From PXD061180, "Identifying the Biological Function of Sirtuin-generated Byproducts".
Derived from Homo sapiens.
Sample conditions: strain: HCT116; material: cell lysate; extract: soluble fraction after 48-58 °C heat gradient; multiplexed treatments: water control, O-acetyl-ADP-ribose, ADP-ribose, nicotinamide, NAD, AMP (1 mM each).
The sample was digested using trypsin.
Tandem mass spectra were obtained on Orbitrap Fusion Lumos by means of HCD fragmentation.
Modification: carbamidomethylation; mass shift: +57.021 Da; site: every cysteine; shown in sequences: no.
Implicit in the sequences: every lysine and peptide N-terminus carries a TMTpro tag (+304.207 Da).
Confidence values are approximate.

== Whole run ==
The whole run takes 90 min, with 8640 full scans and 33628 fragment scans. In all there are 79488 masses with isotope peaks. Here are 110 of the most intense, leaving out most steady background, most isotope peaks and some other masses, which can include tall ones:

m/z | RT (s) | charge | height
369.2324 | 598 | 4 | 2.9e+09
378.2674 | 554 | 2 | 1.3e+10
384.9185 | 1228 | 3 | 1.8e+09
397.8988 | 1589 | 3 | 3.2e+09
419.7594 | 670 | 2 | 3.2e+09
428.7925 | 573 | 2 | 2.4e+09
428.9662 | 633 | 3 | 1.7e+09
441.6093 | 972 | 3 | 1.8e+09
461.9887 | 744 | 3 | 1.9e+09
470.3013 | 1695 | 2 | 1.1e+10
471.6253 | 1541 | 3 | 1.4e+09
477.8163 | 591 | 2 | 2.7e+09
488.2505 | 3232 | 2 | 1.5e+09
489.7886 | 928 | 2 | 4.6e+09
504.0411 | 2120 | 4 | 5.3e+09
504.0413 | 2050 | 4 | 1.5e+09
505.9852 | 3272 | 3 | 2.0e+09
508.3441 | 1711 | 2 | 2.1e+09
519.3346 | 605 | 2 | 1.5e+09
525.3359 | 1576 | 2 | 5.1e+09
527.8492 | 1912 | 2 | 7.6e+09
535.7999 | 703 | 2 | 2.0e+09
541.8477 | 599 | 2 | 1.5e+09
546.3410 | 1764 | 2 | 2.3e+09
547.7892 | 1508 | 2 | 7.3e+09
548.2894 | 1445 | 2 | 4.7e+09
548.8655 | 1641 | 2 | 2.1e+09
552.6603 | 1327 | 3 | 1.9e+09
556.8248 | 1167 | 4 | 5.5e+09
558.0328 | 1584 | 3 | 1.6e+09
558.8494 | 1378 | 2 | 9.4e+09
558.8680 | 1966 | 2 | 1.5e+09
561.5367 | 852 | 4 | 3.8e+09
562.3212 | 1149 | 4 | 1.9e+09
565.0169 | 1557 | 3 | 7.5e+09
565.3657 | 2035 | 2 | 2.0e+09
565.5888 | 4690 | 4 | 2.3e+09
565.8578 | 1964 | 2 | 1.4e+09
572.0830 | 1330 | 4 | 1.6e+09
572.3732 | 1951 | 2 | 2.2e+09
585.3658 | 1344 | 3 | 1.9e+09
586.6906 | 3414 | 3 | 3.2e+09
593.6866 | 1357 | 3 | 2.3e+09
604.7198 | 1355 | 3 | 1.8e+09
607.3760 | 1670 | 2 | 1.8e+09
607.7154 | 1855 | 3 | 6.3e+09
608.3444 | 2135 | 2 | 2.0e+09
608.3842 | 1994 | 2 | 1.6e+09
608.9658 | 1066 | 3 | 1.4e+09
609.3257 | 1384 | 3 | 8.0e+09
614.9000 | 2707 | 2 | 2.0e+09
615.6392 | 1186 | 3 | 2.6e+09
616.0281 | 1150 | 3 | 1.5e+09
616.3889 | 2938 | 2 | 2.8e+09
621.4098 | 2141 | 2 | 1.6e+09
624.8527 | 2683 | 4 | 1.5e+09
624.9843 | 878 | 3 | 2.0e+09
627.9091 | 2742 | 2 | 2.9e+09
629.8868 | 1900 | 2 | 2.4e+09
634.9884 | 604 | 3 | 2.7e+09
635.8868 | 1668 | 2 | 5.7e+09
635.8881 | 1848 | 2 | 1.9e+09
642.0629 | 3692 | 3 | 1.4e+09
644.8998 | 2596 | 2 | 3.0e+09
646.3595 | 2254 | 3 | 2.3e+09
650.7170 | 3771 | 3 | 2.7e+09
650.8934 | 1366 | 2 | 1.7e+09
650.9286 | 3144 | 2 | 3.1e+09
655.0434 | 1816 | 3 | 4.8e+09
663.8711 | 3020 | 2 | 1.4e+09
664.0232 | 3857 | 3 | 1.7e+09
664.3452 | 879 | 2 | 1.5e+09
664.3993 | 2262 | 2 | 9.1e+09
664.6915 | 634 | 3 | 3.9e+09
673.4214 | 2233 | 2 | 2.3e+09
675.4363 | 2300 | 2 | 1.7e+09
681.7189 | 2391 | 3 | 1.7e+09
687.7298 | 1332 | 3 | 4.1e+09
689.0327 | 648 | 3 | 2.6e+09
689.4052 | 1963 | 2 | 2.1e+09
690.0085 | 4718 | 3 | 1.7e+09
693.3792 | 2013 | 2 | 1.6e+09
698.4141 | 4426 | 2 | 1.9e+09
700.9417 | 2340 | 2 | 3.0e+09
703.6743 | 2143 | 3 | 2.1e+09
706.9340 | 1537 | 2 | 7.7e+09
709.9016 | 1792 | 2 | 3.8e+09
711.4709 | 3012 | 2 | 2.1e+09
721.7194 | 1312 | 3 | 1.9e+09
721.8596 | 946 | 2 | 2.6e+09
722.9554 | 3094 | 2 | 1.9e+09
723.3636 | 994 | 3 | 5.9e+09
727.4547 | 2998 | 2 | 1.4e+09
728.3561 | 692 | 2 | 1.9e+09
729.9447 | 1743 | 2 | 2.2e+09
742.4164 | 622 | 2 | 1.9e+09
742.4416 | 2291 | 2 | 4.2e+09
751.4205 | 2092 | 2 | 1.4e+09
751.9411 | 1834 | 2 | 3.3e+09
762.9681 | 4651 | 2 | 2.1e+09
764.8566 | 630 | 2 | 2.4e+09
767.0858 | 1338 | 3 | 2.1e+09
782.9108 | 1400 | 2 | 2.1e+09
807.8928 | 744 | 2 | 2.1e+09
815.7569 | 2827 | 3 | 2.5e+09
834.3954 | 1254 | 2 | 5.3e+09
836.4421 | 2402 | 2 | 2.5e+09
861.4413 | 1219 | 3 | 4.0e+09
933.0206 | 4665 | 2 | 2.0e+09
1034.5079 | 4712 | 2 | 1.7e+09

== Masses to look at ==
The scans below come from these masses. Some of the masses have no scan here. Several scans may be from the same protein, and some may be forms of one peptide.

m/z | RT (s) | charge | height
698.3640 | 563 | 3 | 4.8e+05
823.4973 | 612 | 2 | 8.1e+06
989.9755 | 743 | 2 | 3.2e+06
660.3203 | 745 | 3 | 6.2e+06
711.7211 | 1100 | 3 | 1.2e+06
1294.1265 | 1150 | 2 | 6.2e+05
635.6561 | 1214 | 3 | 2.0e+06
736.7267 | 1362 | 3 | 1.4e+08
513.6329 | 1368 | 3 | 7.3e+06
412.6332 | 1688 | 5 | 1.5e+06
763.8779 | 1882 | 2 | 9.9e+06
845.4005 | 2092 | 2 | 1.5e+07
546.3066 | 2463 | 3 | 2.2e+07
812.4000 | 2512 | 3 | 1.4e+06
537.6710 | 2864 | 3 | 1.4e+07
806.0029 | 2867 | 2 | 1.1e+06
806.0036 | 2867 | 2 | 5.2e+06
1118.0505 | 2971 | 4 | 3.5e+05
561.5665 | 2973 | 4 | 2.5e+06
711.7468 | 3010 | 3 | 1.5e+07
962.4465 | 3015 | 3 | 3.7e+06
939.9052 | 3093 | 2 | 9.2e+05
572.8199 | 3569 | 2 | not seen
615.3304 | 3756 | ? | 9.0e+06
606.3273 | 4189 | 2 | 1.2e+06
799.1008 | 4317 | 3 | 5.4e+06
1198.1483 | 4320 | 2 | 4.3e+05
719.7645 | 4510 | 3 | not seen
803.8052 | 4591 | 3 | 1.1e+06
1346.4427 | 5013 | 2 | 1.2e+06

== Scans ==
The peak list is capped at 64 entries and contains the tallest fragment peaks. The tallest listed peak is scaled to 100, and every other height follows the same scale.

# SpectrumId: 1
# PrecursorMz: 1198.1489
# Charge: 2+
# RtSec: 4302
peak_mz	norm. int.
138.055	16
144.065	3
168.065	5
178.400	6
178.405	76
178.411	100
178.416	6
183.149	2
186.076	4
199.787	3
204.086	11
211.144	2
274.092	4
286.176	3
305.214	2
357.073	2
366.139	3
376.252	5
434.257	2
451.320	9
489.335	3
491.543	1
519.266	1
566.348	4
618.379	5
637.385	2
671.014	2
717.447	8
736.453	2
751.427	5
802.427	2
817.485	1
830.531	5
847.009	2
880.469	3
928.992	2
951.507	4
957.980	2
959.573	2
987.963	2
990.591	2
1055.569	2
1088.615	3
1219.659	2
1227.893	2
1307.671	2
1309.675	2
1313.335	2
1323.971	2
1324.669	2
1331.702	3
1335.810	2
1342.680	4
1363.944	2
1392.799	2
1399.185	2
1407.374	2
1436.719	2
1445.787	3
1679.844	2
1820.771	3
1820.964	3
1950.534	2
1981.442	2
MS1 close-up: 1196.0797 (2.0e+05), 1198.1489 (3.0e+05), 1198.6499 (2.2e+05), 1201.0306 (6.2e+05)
Sequence: ALEVLEEENLAENADK [99%]
Fragment ions:
- 305.214: tag ion
- 376.252: b1
- 451.320: y1
- 489.335: b2
- 566.348: y2
- 618.379: b3
- 637.385: y3
- 717.447: b4
- 751.427: y4
- 830.531: b5
- 880.469: y5
- 951.507: y6
- 959.573: b6
- 1088.615: b7
- 1307.671: y9
- 1331.702: b9
- 1436.719: y10

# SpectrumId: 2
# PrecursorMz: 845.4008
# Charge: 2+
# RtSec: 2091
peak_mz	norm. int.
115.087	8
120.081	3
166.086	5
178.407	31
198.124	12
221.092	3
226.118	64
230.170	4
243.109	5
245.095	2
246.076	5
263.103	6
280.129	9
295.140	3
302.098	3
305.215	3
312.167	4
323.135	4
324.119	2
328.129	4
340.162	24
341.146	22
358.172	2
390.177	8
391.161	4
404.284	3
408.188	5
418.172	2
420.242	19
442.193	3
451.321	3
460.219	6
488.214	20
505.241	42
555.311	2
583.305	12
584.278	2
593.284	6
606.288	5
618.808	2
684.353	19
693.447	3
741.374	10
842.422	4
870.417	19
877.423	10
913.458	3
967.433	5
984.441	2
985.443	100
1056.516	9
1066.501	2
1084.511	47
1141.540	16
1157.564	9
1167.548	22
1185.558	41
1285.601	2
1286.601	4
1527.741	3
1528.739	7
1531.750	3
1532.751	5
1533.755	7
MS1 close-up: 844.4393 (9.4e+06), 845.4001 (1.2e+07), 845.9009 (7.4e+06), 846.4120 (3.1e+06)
Sequence: DYTGEDVTPQNF [99%]
Fragment ions:
- 120.081: imm F
- 166.086: y1
- 198.124: internal-PQ-28
- 226.118: internal-PQ
- 243.109: internal-QN
- 263.103: y2-17
- 280.129: y2
- 302.098: internal-GED
- 305.215: tag ion
- 340.162: internal-PQN
- 390.177: y3-18
- 391.161: y3-17
- 408.188: y3
- 420.242: b1
- 488.214: y4-17
- 505.241: y4
- 555.311: a2
- 583.305: b2
- 606.288: y5
- 684.353: b3
- 741.374: b4
- 842.422: a5
- 870.417: b5
- 967.433: b6-18
- 985.443: b6
- 1056.516: a7
- 1066.501: b7-18
- 1084.511: b7
- 1157.564: a8
- 1167.548: b8-18
- 1185.558: b8

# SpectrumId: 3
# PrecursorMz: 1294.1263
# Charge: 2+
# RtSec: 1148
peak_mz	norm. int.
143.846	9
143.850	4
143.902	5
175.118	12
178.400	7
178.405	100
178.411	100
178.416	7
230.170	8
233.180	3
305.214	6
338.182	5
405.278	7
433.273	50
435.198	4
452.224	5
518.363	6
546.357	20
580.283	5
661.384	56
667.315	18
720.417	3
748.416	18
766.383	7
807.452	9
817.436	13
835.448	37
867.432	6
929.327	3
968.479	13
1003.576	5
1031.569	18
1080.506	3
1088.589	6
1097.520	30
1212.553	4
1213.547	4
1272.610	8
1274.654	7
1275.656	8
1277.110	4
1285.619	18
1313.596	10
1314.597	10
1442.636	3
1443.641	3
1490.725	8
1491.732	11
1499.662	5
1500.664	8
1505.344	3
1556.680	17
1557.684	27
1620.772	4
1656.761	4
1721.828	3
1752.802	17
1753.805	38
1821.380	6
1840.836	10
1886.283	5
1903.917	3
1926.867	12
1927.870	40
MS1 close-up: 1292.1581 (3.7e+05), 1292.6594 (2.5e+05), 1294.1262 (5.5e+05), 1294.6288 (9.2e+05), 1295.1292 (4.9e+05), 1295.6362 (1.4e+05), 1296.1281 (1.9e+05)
Sequence: QIDSSPVGGETDETTVSQNYR [99%]
Fragment ions:
- 175.118: y1
- 305.214: tag ion
- 338.182: y2
- 405.278: a1
- 433.273: b1
- 435.198: y3-17
- 452.224: y3
- 518.363: a2
- 546.357: b2
- 580.283: y4
- 661.384: b3
- 667.315: y5
- 720.417: a4
- 748.416: b4
- 766.383: y6
- 807.452: a5
- 817.436: b5-18
- 835.448: b5
- 867.432: y7
- 968.479: y8
- 1003.576: a7
- 1031.569: b7
- 1088.589: b8
- 1097.520: y9
- 1212.553: y10
- 1213.547: y10 13C
- 1274.654: b10
- 1275.656: b10 13C
- 1285.619: precursor-17^2
- 1313.596: y11
- 1314.597: y11 13C
- 1442.636: y12
- 1443.641: y12 13C
- 1490.725: b12
- 1491.732: b12 13C
- 1499.662: y13
- 1500.664: y13 13C
- 1556.680: y14
- 1557.684: y14 13C
- 1752.802: y16
- 1903.917: b16-17
- 1926.867: y18

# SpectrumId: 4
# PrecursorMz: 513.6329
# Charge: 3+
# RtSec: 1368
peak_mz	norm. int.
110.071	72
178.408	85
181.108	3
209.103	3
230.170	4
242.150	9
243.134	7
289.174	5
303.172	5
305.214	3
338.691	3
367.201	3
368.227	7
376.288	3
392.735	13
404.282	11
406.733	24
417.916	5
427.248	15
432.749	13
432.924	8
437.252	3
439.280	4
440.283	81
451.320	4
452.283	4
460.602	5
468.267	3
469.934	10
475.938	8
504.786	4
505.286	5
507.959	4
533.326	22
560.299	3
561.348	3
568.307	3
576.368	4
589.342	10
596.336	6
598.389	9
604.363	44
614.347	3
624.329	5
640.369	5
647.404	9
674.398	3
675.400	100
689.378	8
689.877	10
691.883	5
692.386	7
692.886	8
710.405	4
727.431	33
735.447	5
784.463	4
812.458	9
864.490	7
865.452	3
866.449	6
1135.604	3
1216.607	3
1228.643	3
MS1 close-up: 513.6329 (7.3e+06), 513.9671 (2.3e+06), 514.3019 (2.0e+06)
Sequence: unidentified

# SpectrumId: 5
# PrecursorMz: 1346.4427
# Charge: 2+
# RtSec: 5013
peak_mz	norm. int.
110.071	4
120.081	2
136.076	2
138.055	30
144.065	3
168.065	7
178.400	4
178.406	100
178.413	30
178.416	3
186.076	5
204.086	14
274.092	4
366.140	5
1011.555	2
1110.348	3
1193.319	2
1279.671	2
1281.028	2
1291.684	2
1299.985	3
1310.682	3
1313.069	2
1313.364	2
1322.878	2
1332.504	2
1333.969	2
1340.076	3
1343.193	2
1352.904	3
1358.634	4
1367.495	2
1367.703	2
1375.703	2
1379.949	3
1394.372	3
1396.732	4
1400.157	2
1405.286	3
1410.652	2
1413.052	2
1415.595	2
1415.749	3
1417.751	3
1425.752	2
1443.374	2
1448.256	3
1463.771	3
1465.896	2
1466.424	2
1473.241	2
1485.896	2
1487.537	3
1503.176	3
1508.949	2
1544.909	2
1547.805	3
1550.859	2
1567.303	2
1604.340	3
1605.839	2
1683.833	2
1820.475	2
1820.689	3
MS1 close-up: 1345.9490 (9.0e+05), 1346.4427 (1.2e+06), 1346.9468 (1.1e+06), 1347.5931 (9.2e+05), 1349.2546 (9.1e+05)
Sequence: unknown

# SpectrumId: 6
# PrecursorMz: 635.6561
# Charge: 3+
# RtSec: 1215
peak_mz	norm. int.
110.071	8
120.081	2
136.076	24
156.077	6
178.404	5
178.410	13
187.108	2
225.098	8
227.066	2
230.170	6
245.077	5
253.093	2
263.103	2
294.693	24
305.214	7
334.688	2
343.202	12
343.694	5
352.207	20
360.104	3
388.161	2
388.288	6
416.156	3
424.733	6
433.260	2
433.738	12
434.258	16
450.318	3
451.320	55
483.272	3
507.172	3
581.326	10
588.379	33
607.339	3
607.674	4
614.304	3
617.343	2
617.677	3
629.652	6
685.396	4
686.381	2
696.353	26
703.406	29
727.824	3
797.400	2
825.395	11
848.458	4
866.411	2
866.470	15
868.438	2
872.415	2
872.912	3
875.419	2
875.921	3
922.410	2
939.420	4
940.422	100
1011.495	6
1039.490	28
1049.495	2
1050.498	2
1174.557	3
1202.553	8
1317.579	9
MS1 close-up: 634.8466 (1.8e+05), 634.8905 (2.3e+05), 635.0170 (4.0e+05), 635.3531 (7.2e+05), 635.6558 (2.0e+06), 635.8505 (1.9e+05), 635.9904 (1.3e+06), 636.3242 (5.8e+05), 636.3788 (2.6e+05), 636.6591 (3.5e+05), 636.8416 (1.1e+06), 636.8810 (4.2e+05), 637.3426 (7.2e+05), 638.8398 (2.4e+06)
Sequence: EFDEDVYN(deam)HK [99%]
Fragment ions:
- 110.071: imm H
- 120.081: imm F
- 136.076: imm Y
- 225.098: internal-N(deam)H-28
- 227.066: internal-DE-18
- 245.077: internal-DE
- 253.093: internal-N(deam)H
- 263.103: internal-FD
- 294.693: y2^2
- 305.214: tag ion
- 343.694: y3-17^2
- 352.207: y3^2
- 360.104: internal-DED
- 416.156: internal-YN(deam)H
- 433.738: y4^2
- 434.258: b1
- 451.320: y1
- 483.272: y5^2
- 507.172: internal-FDED
- 581.326: b2
- 588.379: y2
- 629.652: precursor-18^3
- 685.396: y3-18
- 686.381: y3-17
- 696.353: b3
- 703.406: y3
- 727.824: b9^2
- 797.400: a4
- 825.395: b4
- 848.458: y4-18
- 866.470: y4
- 922.410: b5-18
- 940.422: b5
- 1011.495: a6
- 1039.490: b6
- 1174.557: a7
- 1202.553: b7
- 1317.579: b8

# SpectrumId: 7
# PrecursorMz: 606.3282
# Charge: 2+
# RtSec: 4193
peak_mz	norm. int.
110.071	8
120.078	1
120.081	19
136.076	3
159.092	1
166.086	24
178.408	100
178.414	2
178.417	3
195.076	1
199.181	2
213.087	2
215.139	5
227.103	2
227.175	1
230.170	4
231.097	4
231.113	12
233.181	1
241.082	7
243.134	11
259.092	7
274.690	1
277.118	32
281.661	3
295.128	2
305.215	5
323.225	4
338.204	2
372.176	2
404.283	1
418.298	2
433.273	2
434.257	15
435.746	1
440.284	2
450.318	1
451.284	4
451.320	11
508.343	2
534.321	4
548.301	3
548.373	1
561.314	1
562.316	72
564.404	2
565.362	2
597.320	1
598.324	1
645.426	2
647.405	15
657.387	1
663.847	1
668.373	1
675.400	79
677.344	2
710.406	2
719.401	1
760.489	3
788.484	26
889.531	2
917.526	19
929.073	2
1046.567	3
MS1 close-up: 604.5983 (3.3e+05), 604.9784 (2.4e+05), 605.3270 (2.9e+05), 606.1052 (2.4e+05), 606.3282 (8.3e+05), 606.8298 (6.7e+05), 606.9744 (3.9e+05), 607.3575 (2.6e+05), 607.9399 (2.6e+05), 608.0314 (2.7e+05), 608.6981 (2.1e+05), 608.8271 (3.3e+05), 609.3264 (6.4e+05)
Sequence: EQILEEF [95%]
Fragment ions:
- 120.081: imm F
- 166.086: y1
- 199.181: internal-IL-28
- 215.139: internal-LE-28
- 227.175: internal-IL
- 231.097: internal-EE-28
- 241.082: internal-EE-18
- 243.134: internal-LE
- 259.092: internal-EE
- 277.118: y2-18
- 295.128: y2
- 305.215: tag ion
- 372.176: internal-LEE
- 434.257: b1
- 534.321: a2
- 562.316: b2
- 597.320: precursor-18^2
- 647.405: a3
- 657.387: b3-18
- 675.400: b3
- 760.489: a4
- 788.484: b4
- 889.531: a5
- 917.526: b5
- 1046.567: b6

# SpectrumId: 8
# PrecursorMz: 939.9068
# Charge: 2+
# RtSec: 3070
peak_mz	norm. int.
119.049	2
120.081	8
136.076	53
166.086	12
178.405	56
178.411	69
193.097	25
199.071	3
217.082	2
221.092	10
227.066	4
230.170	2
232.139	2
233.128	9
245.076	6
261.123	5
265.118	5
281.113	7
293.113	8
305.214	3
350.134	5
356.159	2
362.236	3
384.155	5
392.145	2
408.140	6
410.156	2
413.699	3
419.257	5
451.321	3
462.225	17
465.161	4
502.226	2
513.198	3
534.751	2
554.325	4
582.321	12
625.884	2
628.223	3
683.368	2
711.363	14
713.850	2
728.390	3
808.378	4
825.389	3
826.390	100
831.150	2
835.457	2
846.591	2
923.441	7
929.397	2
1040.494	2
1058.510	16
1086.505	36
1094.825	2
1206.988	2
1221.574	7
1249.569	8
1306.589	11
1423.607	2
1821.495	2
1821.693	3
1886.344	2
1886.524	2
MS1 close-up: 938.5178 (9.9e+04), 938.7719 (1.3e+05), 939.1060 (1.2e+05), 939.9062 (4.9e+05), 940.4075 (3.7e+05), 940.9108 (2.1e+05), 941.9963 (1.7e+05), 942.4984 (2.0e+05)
Sequence: GGYEDPYYGYEDF [99%]
Fragment ions:
- 120.081: imm F
- 136.076: imm Y
- 166.086: y1
- 193.097: internal-GY-28
- 217.082: internal-ED-28
- 221.092: internal-GY
- 227.066: internal-ED-18
- 233.128: internal-PY-28
- 245.076: internal-ED
- 261.123: internal-PY
- 265.118: internal-YE-28
- 281.113: y2
- 293.113: internal-YE
- 305.214: tag ion
- 350.134: internal-GYE
- 362.236: b1
- 384.155: internal-YYG
- 392.145: y3-18
- 408.140: internal-YED
- 410.156: y3
- 419.257: b2
- 465.161: internal-GYED
- 513.198: internal-YGYE
- 554.325: a3
- 582.321: b3
- 683.368: a4
- 711.363: b4
- 808.378: b5-18
- 826.390: b5
- 923.441: b6
- 1058.510: a7
- 1086.505: b7
- 1221.574: a8
- 1249.569: b8
- 1306.589: b9

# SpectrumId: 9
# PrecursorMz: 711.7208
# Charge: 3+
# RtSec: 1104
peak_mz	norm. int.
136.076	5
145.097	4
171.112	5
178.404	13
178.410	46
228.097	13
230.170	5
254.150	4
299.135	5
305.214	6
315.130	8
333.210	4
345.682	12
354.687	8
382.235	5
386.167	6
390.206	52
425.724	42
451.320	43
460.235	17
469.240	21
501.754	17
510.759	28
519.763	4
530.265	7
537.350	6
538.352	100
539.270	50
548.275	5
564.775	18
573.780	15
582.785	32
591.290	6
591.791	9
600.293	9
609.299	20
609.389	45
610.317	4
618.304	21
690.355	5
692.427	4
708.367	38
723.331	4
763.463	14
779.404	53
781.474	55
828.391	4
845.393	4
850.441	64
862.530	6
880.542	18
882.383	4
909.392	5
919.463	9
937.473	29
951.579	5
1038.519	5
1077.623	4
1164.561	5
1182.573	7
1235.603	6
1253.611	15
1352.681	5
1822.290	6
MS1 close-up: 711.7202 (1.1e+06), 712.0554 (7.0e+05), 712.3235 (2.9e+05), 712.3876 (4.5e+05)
Sequence: CGSVAASTGSAVATASK [99%]
Fragment ions:
- 171.112: internal-VA
- 305.214: tag ion
- 382.235: y5-18^2
- 451.320: y1
- 538.352: y2
- 591.290: b3-18
- 609.299: b3
- 609.389: y3
- 690.355: b4-18
- 692.427: y4-18
- 708.367: b4
- 763.463: y5-18
- 779.404: b5
- 781.474: y5
- 850.441: b6
- 862.530: y6-18
- 880.542: y6
- 919.463: b7-18
- 937.473: b7
- 951.579: y7
- 1038.519: b8
- 1077.623: y9-18
- 1164.561: b10-18
- 1182.573: b10
- 1235.603: b11-18
- 1253.611: b11
- 1352.681: b12

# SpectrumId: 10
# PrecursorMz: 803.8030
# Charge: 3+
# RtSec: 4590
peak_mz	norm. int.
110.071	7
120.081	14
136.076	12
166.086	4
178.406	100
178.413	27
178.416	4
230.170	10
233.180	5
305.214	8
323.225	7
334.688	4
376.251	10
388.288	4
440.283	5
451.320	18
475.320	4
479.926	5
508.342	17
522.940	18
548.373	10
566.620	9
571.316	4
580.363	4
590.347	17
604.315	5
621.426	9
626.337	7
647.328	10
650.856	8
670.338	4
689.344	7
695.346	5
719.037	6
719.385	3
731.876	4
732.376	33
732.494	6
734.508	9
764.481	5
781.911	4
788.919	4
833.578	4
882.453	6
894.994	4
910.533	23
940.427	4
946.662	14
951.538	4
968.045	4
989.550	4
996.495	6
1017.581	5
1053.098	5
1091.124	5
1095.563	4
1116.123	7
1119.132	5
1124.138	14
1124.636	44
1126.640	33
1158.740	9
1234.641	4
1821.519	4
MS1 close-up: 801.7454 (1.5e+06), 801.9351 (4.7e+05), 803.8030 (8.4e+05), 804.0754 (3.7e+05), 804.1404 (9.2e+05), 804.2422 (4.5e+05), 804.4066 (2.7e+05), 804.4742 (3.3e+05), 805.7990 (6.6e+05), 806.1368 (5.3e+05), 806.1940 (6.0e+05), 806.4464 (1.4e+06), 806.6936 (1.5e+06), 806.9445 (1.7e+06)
Sequence: AVDYENVRPDIVLLGK [99%]
Fragment ions:
- 136.076: imm Y
- 305.214: tag ion
- 376.251: b1
- 451.320: y1
- 475.320: b2
- 508.342: y2
- 590.347: b3
- 621.426: y3
- 626.337: b8^2
- 732.376: b10^2
- 734.508: y4
- 764.481: y11^2
- 788.919: b11^2
- 833.578: y5
- 882.453: b5
- 894.994: b13^2
- 910.533: y13^2
- 946.662: y6
- 951.538: b14^2
- 968.045: y14^2
- 996.495: b6
- 1017.581: y15^2
- 1095.563: b7
- 1158.740: y8
- 1234.641: b8-17

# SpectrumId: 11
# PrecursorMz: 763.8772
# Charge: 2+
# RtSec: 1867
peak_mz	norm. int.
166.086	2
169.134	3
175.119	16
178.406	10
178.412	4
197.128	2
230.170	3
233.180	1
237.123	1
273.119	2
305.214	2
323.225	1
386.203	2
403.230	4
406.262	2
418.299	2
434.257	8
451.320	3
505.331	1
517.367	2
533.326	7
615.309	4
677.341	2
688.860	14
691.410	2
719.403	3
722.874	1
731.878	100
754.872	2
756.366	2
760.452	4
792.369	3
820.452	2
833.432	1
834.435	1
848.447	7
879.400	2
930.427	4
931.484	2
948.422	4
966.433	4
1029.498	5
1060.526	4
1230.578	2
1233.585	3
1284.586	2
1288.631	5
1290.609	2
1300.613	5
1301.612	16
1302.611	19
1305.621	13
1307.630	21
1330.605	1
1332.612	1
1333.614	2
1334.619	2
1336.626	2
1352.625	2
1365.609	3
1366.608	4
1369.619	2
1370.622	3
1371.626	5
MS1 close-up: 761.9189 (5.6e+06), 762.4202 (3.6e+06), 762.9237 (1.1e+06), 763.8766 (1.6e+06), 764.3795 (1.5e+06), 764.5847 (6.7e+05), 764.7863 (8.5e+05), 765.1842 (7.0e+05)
Sequence: EVWEM(ox)ELDR [99%]
Fragment ions:
- 175.119: y1
- 273.119: y2-17
- 305.214: tag ion
- 386.203: y3-17
- 403.230: y3
- 406.262: a1
- 434.257: b1
- 505.331: a2
- 533.326: b2
- 615.309: y5-64
- 691.410: a3
- 719.403: b3
- 731.878: precursor-64^2
- 754.872: precursor-18^2
- 820.452: a4
- 848.447: b4
- 930.427: y7-64
- 931.484: b5-64
- 1029.498: y8-64
- 1060.526: b6-64
- 1288.631: b8-64
- 1334.619: b8-18
- 1352.625: b8

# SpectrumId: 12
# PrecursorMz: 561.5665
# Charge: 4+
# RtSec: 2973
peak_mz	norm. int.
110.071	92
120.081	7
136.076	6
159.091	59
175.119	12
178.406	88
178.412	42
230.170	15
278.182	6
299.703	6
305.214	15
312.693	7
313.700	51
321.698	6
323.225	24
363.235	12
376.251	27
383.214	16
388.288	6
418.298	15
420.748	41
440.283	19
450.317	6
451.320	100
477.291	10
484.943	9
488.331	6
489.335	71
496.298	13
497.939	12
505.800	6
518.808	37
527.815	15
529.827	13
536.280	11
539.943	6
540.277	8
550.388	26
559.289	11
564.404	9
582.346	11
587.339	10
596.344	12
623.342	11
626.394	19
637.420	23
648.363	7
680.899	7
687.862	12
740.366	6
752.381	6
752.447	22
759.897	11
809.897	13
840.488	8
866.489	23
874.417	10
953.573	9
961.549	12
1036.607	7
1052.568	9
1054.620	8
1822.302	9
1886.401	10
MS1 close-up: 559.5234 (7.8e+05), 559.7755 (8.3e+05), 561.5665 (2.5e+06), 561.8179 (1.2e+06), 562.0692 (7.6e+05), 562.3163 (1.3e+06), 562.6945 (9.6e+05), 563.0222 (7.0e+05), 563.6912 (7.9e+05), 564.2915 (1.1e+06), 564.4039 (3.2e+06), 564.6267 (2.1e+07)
Sequence: ALHVDITHWNDSVK [99%]
Fragment ions:
- 110.071: imm H
- 159.091: imm W
- 305.214: tag ion
- 313.700: b3^2
- 363.235: b4^2
- 376.251: b1
- 420.748: b5^2
- 451.320: y1
- 477.291: b6^2
- 489.335: b2
- 497.939: b10^3
- 518.808: b7-18^2
- 527.815: b7^2
- 536.280: b11^3
- 550.388: y2
- 587.339: b8-18^2
- 596.344: b8^2
- 623.342: y13^3
- 626.394: b3
- 637.420: y3
- 752.447: y4
- 759.897: y10^2
- 840.488: b5
- 866.489: y5
- 953.573: b6
- 1036.607: b7-18
- 1052.568: y6
- 1054.620: b7

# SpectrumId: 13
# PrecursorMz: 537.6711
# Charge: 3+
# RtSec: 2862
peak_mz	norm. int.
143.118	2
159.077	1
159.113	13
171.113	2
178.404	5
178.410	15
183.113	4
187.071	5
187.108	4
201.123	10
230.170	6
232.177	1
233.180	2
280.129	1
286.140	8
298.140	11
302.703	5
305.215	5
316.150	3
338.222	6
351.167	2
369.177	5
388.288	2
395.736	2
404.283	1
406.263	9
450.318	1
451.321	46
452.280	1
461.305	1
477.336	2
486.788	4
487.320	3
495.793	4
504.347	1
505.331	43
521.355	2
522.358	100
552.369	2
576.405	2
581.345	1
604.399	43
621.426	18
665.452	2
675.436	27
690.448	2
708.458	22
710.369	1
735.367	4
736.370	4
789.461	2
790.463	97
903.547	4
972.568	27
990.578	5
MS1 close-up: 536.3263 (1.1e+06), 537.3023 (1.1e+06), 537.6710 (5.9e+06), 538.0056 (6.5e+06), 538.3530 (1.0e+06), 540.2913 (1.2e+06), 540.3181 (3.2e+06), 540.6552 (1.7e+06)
Sequence: TVVADISVAK [99%]
Fragment ions:
- 143.118: internal-VA-28
- 159.077: internal-AD-28
- 159.113: internal-SV-28
- 171.113: internal-VA
- 183.113: internal-IS-18
- 187.071: internal-AD
- 187.108: internal-SV
- 201.123: internal-IS
- 286.140: internal-VAD
- 298.140: internal-DIS-18
- 302.703: y3-17^2
- 305.215: tag ion
- 316.150: internal-DIS
- 406.263: b1
- 451.321: y1
- 477.336: a2
- 487.320: b2-18
- 495.793: y7-17^2
- 504.347: y2-18
- 505.331: b2
- 522.358: y2
- 576.405: a3
- 604.399: b3
- 621.426: y3
- 675.436: b4
- 690.448: y4-18
- 708.458: y4
- 790.463: b5
- 903.547: b6
- 972.568: b7-18
- 990.578: b7

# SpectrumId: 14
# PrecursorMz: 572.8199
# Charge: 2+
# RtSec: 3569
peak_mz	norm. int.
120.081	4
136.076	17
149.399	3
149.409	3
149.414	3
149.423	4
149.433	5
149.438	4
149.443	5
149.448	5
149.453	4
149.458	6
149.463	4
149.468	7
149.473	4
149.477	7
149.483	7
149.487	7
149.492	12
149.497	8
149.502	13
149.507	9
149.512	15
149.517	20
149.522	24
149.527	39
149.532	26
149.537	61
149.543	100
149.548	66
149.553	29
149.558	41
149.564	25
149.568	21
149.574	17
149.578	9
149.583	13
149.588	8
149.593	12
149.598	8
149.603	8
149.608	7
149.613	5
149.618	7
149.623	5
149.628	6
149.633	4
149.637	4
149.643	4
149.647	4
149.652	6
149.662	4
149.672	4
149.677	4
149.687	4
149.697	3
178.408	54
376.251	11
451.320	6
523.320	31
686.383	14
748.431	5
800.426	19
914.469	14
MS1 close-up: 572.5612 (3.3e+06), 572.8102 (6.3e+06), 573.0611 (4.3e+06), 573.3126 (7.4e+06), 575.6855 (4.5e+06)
Sequence: no reliable match

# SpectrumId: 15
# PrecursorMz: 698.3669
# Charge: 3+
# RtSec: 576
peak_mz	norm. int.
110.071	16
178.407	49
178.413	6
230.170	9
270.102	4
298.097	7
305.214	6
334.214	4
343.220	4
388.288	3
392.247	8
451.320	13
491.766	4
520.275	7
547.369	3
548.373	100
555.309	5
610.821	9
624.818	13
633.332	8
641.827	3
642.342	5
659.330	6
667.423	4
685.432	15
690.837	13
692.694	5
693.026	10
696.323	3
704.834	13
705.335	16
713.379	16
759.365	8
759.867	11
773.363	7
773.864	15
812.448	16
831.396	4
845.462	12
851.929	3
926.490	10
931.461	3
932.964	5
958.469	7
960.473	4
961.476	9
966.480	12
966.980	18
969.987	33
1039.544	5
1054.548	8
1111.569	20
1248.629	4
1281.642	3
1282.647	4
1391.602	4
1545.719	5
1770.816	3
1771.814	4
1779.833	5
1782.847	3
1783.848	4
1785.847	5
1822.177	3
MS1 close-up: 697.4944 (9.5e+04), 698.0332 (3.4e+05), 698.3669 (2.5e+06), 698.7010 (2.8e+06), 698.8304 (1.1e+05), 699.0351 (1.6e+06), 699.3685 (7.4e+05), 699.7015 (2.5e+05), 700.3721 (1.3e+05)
Sequence: SYSAVNQGHCHPK [99%]
Fragment ions:
- 110.071: imm H
- 270.102: internal-HC-28
- 298.097: internal-HC
- 305.214: tag ion
- 343.220: y3^2
- 392.247: b1
- 451.320: y1
- 491.766: y5^2
- 520.275: y6^2
- 548.373: y2
- 555.309: b2
- 624.818: b9^2
- 642.342: b3
- 667.423: y3-18
- 685.432: y3
- 692.694: precursor-17^3
- 693.026: precursor-17^3 13C
- 696.323: b10-17^2
- 704.834: b10^2
- 705.335: b10^2 13C
- 713.379: b4
- 773.363: b11^2
- 812.448: b5
- 845.462: y4
- 926.490: b6
- 1039.544: y6
- 1054.548: b7
- 1111.569: b8
- 1248.629: b9
- 1281.642: y8
- 1282.647: y8 13C
- 1545.719: b11

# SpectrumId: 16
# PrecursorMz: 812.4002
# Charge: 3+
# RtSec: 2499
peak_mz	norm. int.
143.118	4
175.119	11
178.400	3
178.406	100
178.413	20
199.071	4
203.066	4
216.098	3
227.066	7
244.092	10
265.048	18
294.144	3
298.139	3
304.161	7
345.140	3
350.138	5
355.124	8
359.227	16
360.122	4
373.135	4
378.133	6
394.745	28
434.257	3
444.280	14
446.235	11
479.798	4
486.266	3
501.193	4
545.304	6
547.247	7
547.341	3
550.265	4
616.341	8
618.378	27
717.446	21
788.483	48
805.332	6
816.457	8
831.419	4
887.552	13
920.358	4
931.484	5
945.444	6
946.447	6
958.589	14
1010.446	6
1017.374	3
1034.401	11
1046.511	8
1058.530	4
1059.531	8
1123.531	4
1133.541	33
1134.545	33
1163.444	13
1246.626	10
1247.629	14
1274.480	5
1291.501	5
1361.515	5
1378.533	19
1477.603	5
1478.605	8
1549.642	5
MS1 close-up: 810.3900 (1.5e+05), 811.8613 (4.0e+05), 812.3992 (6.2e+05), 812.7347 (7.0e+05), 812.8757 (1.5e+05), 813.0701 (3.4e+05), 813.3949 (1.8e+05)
Sequence: ELAVAVAVSQENDEENEER [99%]
Fragment ions:
- 175.119: y1
- 304.161: y2
- 345.140: internal-SQE
- 355.124: internal-EEN-18
- 373.135: internal-EEN
- 434.257: b1
- 547.247: y4
- 547.341: b2
- 618.378: b3
- 717.446: b4
- 788.483: b5
- 805.332: y6
- 887.552: b6
- 920.358: y7
- 958.589: b7
- 1017.374: y8-17
- 1034.401: y8
- 1163.444: y9
- 1274.480: y10-17
- 1291.501: y10
- 1361.515: y11-17
- 1378.533: y11
- 1477.603: y12
- 1478.605: y12 13C

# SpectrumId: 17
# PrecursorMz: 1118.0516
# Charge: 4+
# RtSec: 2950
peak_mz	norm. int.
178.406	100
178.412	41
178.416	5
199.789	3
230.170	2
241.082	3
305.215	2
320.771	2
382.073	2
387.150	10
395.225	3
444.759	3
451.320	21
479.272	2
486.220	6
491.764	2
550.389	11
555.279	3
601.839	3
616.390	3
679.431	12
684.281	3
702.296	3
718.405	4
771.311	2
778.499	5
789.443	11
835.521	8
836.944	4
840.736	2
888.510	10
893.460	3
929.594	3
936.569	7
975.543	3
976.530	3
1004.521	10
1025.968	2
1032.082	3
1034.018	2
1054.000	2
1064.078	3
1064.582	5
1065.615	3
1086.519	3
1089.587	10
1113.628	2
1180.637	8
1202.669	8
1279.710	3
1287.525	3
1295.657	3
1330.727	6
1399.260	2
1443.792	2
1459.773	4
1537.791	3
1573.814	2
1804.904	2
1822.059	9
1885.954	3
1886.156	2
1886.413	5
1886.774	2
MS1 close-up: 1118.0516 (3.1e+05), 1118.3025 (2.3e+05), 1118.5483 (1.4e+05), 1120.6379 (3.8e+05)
Sequence: VQGEAVSNIQENTQTPTVQEESEEEEVDETGVEVK [99%]
Fragment ions:
- 305.215: tag ion
- 387.150: internal-QEE
- 451.320: y1
- 486.220: internal-VQEE
- 550.389: y2
- 555.279: internal-PTVQE
- 679.431: y3
- 718.405: b4
- 778.499: y4
- 789.443: b5
- 835.521: y5
- 888.510: b6
- 936.569: y6
- 975.543: b7
- 1065.615: y7
- 1089.587: b8
- 1180.637: y8
- 1202.669: b9
- 1279.710: y9
- 1330.727: b10
- 1459.773: b11
- 1537.791: y11
- 1573.814: b12
- 1885.954: b15-18

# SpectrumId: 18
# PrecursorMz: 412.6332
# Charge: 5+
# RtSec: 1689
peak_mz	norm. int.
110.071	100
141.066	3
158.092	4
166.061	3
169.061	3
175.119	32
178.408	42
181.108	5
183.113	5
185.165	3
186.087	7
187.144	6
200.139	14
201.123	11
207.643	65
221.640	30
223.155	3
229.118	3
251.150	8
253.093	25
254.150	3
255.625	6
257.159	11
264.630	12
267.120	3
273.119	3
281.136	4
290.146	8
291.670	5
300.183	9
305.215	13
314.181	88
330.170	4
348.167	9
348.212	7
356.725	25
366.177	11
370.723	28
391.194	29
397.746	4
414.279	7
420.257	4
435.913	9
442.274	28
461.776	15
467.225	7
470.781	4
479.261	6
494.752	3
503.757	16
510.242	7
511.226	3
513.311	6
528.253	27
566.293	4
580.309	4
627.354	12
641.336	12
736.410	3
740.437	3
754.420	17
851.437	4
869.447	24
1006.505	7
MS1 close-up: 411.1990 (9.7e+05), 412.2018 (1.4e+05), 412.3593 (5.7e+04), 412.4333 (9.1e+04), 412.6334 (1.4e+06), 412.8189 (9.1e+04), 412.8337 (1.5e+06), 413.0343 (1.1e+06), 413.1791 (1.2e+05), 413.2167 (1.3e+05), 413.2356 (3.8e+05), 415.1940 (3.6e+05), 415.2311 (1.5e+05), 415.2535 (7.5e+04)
Sequence: HANIVTLHDLIHTDR [99%]
Fragment ions:
- 110.071: imm H
- 158.092: y1-17
- 175.119: y1
- 183.113: internal-VT-18
- 186.087: internal-AN
- 201.123: internal-VT
- 221.640: b1^2
- 223.155: internal-LH-28
- 229.118: internal-DL
- 251.150: internal-LH
- 253.093: internal-HD
- 255.625: y4-18^2
- 257.159: b2^2
- 264.630: y4^2
- 273.119: y2-17
- 290.146: y2
- 305.215: tag ion
- 314.181: b3^2
- 366.177: internal-LHD
- 370.723: b4^2
- 391.194: y3
- 414.279: a1
- 420.257: b5^2
- 435.913: b9^3
- 442.274: b1
- 461.776: b6-18^2
- 467.225: internal-TLHD
- 470.781: b6^2
- 479.261: internal-LHDL
- 494.752: y8-18^2
- 503.757: y8^2
- 510.242: y4-18
- 511.226: y4-17
- 513.311: b2
- 528.253: y4
- 627.354: b3
- 641.336: y5
- 736.410: y6-18
- 740.437: b4
- 754.420: y6
- 851.437: y7-18
- 869.447: y7
- 1006.505: y8

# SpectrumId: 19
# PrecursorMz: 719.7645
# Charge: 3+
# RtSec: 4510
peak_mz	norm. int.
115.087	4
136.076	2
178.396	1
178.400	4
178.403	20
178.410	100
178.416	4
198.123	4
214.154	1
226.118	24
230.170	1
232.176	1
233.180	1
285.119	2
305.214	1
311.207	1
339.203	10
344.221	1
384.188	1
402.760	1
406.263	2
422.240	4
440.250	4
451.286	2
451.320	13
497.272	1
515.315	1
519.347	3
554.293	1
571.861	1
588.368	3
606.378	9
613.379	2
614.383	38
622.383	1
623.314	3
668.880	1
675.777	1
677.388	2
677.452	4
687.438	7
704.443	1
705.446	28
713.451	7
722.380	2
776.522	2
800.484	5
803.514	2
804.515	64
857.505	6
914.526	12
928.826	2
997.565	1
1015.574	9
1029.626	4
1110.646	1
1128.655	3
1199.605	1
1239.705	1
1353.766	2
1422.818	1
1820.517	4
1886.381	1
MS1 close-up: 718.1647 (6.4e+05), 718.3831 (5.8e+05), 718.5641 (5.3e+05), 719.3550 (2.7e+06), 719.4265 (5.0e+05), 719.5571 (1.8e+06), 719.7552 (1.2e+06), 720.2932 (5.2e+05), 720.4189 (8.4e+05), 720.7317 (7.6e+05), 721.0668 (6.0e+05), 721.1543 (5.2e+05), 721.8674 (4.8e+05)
Sequence: TLSVVPQLTGGSVYK [99%]
Fragment ions:
- 136.076: imm Y
- 198.123: internal-PQ-28
- 226.118: internal-PQ
- 305.214: tag ion
- 339.203: internal-PQL
- 406.263: b1
- 440.250: internal-PQLT
- 451.320: y1
- 497.272: internal-PQLTG
- 519.347: b2
- 554.293: internal-PQLTGG
- 588.368: b3-18
- 606.378: b3
- 614.383: y2
- 668.880: y10-17^2
- 677.388: y10^2
- 677.452: a4
- 687.438: b4-18
- 705.446: b4
- 713.451: y3
- 776.522: a5
- 800.484: y4
- 804.515: b5
- 857.505: y5
- 914.526: y6
- 997.565: y7-18
- 1015.574: y7
- 1029.626: b7
- 1110.646: y8-18
- 1128.655: y8
- 1353.766: y10

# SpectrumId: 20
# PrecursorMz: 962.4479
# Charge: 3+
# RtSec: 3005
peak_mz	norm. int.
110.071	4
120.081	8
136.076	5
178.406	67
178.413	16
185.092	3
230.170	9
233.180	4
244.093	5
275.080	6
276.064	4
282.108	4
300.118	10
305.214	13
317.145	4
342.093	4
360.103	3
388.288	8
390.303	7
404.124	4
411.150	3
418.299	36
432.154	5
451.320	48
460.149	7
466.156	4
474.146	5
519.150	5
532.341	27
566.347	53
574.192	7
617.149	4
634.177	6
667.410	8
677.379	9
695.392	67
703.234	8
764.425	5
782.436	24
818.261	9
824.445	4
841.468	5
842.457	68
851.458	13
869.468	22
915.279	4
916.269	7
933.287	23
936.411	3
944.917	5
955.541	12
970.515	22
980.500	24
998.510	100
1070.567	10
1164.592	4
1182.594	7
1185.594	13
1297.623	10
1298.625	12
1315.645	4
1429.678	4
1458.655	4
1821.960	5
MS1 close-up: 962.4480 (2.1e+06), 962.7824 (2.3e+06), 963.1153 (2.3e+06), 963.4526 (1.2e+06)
Sequence: INYSSEPSDCNEDDLFEDK [99%]
Fragment ions:
- 120.081: imm F
- 136.076: imm Y
- 185.092: internal-PS
- 244.093: internal-NE
- 275.080: internal-CN
- 276.064: internal-DC
- 282.108: internal-PSD-18
- 300.118: internal-PSD
- 305.214: tag ion
- 342.093: internal-EDD-18
- 360.103: internal-EDD
- 390.303: a1
- 404.124: internal-CNE
- 418.299: b1
- 451.320: y1
- 460.149: internal-PSDC
- 474.146: internal-NEDD
- 519.150: internal-DCNE
- 532.341: b2
- 566.347: y2
- 574.192: internal-PSDCN
- 667.410: a3
- 677.379: y3-18
- 703.234: internal-PSDCNE
- 764.425: b4-18
- 782.436: b4
- 824.445: y4-18
- 841.468: a5
- 842.457: y4
- 851.458: b5-18
- 869.468: b5
- 955.541: y5
- 970.515: a6
- 980.500: b6-18
- 998.510: b6
- 1070.567: y6
- 1164.592: b8-18
- 1182.594: b8
- 1185.594: y7
- 1297.623: b9
- 1298.625: b9 13C

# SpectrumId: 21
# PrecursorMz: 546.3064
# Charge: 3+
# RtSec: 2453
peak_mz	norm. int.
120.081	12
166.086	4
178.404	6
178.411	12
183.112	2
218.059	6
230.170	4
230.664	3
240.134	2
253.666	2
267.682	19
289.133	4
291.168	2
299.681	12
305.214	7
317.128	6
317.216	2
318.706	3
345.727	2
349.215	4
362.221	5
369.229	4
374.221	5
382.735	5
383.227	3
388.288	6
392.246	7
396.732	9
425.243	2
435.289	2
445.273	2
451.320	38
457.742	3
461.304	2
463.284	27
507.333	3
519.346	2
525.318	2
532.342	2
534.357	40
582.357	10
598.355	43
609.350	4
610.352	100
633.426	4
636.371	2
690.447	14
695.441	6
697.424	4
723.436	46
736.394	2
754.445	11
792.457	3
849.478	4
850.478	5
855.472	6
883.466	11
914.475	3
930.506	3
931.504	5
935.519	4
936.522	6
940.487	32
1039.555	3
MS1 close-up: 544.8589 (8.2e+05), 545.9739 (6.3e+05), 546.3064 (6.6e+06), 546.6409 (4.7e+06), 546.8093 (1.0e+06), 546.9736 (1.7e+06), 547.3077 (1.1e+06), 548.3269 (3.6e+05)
Sequence: SAFLCGVM(ox)K [99%]
Fragment ions:
- 120.081: imm F
- 218.059: internal-CG
- 267.682: y2-64^2
- 291.168: y2-17^2
- 299.681: y2^2
- 305.214: tag ion
- 317.128: internal-CGV
- 317.216: y3-64^2
- 349.215: y3^2
- 392.246: b1
- 435.289: a2
- 445.273: b2-18
- 451.320: y1
- 457.742: y5^2
- 463.284: b2
- 534.357: y2-64
- 582.357: a3
- 598.355: y2
- 610.352: b3
- 633.426: y3-64
- 690.447: y4-64
- 695.441: a4
- 697.424: y3
- 723.436: b4
- 754.445: y4
- 850.478: y5-64
- 855.472: a5
- 883.466: b5
- 914.475: y5
- 940.487: b6
- 1039.555: b7

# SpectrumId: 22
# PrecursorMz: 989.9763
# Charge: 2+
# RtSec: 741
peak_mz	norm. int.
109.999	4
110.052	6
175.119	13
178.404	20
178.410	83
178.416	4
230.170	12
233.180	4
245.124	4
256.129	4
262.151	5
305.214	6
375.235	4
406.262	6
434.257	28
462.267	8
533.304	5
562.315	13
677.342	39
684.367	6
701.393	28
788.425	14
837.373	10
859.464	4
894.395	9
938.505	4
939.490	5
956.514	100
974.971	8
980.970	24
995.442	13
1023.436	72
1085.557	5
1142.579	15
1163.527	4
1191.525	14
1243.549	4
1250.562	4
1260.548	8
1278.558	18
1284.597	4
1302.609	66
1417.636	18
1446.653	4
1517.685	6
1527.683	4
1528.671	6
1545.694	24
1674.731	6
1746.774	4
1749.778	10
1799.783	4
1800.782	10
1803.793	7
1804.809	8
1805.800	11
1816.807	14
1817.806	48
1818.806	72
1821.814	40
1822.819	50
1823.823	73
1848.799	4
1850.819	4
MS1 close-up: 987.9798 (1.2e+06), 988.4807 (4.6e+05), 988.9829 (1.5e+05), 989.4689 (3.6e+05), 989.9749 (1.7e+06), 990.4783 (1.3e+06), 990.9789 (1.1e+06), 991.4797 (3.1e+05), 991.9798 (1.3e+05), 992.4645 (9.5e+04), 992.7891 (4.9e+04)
Sequence: EQDCGEPASPAASISR [99%]
Fragment ions:
- 175.119: y1
- 245.124: y2-17
- 256.129: internal-PAS
- 262.151: y2
- 305.214: tag ion
- 375.235: y3
- 406.262: a1
- 434.257: b1
- 462.267: y4
- 533.304: y5
- 562.315: b2
- 677.342: b3
- 684.367: y7-17
- 701.393: y7
- 788.425: y8
- 837.373: b4
- 859.464: y9
- 894.395: b5
- 938.505: y10-18
- 939.490: y10-17
- 956.514: y10
- 980.970: precursor-18^2
- 995.442: a6
- 1023.436: b6
- 1085.557: y11
- 1142.579: y12
- 1163.527: a8
- 1191.525: b8
- 1250.562: a9
- 1260.548: b9-18
- 1278.558: b9
- 1284.597: y13-18
- 1302.609: y13
- 1417.636: y14
- 1446.653: b11
- 1517.685: b12
- 1527.683: y15-18
- 1528.671: y15-17
- 1545.694: y15

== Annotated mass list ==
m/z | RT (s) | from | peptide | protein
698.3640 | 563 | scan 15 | SYSAVNQGHCHPK | OAT
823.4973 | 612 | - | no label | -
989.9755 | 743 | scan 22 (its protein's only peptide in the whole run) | EQDCGEPASPAASISR | FZD6 (rests on one peptide)
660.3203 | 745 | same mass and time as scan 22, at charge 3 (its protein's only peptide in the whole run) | EQDCGEPASPAASISR | FZD6 (rests on one peptide)
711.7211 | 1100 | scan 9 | CGSVAASTGSAVATASK | ELP4
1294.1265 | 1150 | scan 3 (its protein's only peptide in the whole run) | QIDSSPVGGETDETTVSQNYR | SEC16A (rests on one peptide)
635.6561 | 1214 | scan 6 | EFDEDVYN(deam)HK | ELP4
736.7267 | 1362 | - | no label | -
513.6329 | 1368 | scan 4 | no label | -
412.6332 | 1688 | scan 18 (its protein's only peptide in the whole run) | HANIVTLHDLIHTDR | CDK18 (rests on one peptide)
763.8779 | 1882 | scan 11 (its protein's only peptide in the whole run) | EVWEM(ox)ELDR | RNF214 (rests on one peptide)
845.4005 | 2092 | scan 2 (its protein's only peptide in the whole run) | DYTGEDVTPQNF | LGMN (rests on one peptide)
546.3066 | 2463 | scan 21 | SAFLCGVM(ox)K | SYNCRIP (or a close relative)
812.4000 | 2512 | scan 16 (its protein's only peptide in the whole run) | ELAVAVAVSQENDEENEER | PPWD1 (rests on one peptide)
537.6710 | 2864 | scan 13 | TVVADISVAK | ADH5
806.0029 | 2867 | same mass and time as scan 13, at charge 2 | TVVADISVAK | ADH5
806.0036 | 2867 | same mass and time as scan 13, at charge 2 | TVVADISVAK | ADH5
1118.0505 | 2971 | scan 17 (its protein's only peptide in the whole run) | VQGEAVSNIQENTQTPTVQEESEEEEVDETGVEVK | NACA (rests on one peptide)
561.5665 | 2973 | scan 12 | ALHVDITHWNDSVK | DPYSL3 (or a close relative)
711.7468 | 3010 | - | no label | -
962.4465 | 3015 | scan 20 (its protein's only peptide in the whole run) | INYSSEPSDCNEDDLFEDK | FANCB (rests on one peptide)
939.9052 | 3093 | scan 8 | GGYEDPYYGYEDF | SYNCRIP
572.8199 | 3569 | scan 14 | no label | -
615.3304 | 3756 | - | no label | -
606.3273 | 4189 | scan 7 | EQILEEF | SYNCRIP (or a close relative)
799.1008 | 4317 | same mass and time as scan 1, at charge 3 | ALEVLEEENLAENADK | OAT
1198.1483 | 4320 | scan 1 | ALEVLEEENLAENADK | OAT
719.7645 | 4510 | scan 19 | TLSVVPQLTGGSVYK | SEC24C
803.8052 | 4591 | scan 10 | AVDYENVRPDIVLLGK | OAT
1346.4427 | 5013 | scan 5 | no label | -

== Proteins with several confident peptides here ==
- Scans 1, 10 and 15: 3 peptides of Ornithine aminotransferase, mitochondrial (OAT, P04181). These scans cover residues 84-96, 277-292 and 336-351 of its 439 residues.
- Scans 6 and 9: 2 peptides of Elongator complex protein 4 (ELP4, Q96EB1). These scans cover residues 7-23 and 141-150 of its 424 residues.
- Scans 7, 8 and 21: 3 peptides of Heterogeneous nuclear ribonucleoprotein Q (SYNCRIP, O60506). These scans cover residues 92-100, 257-263 and 479-491 of its 623 residues. 2 of the peptides could also come from a close relative.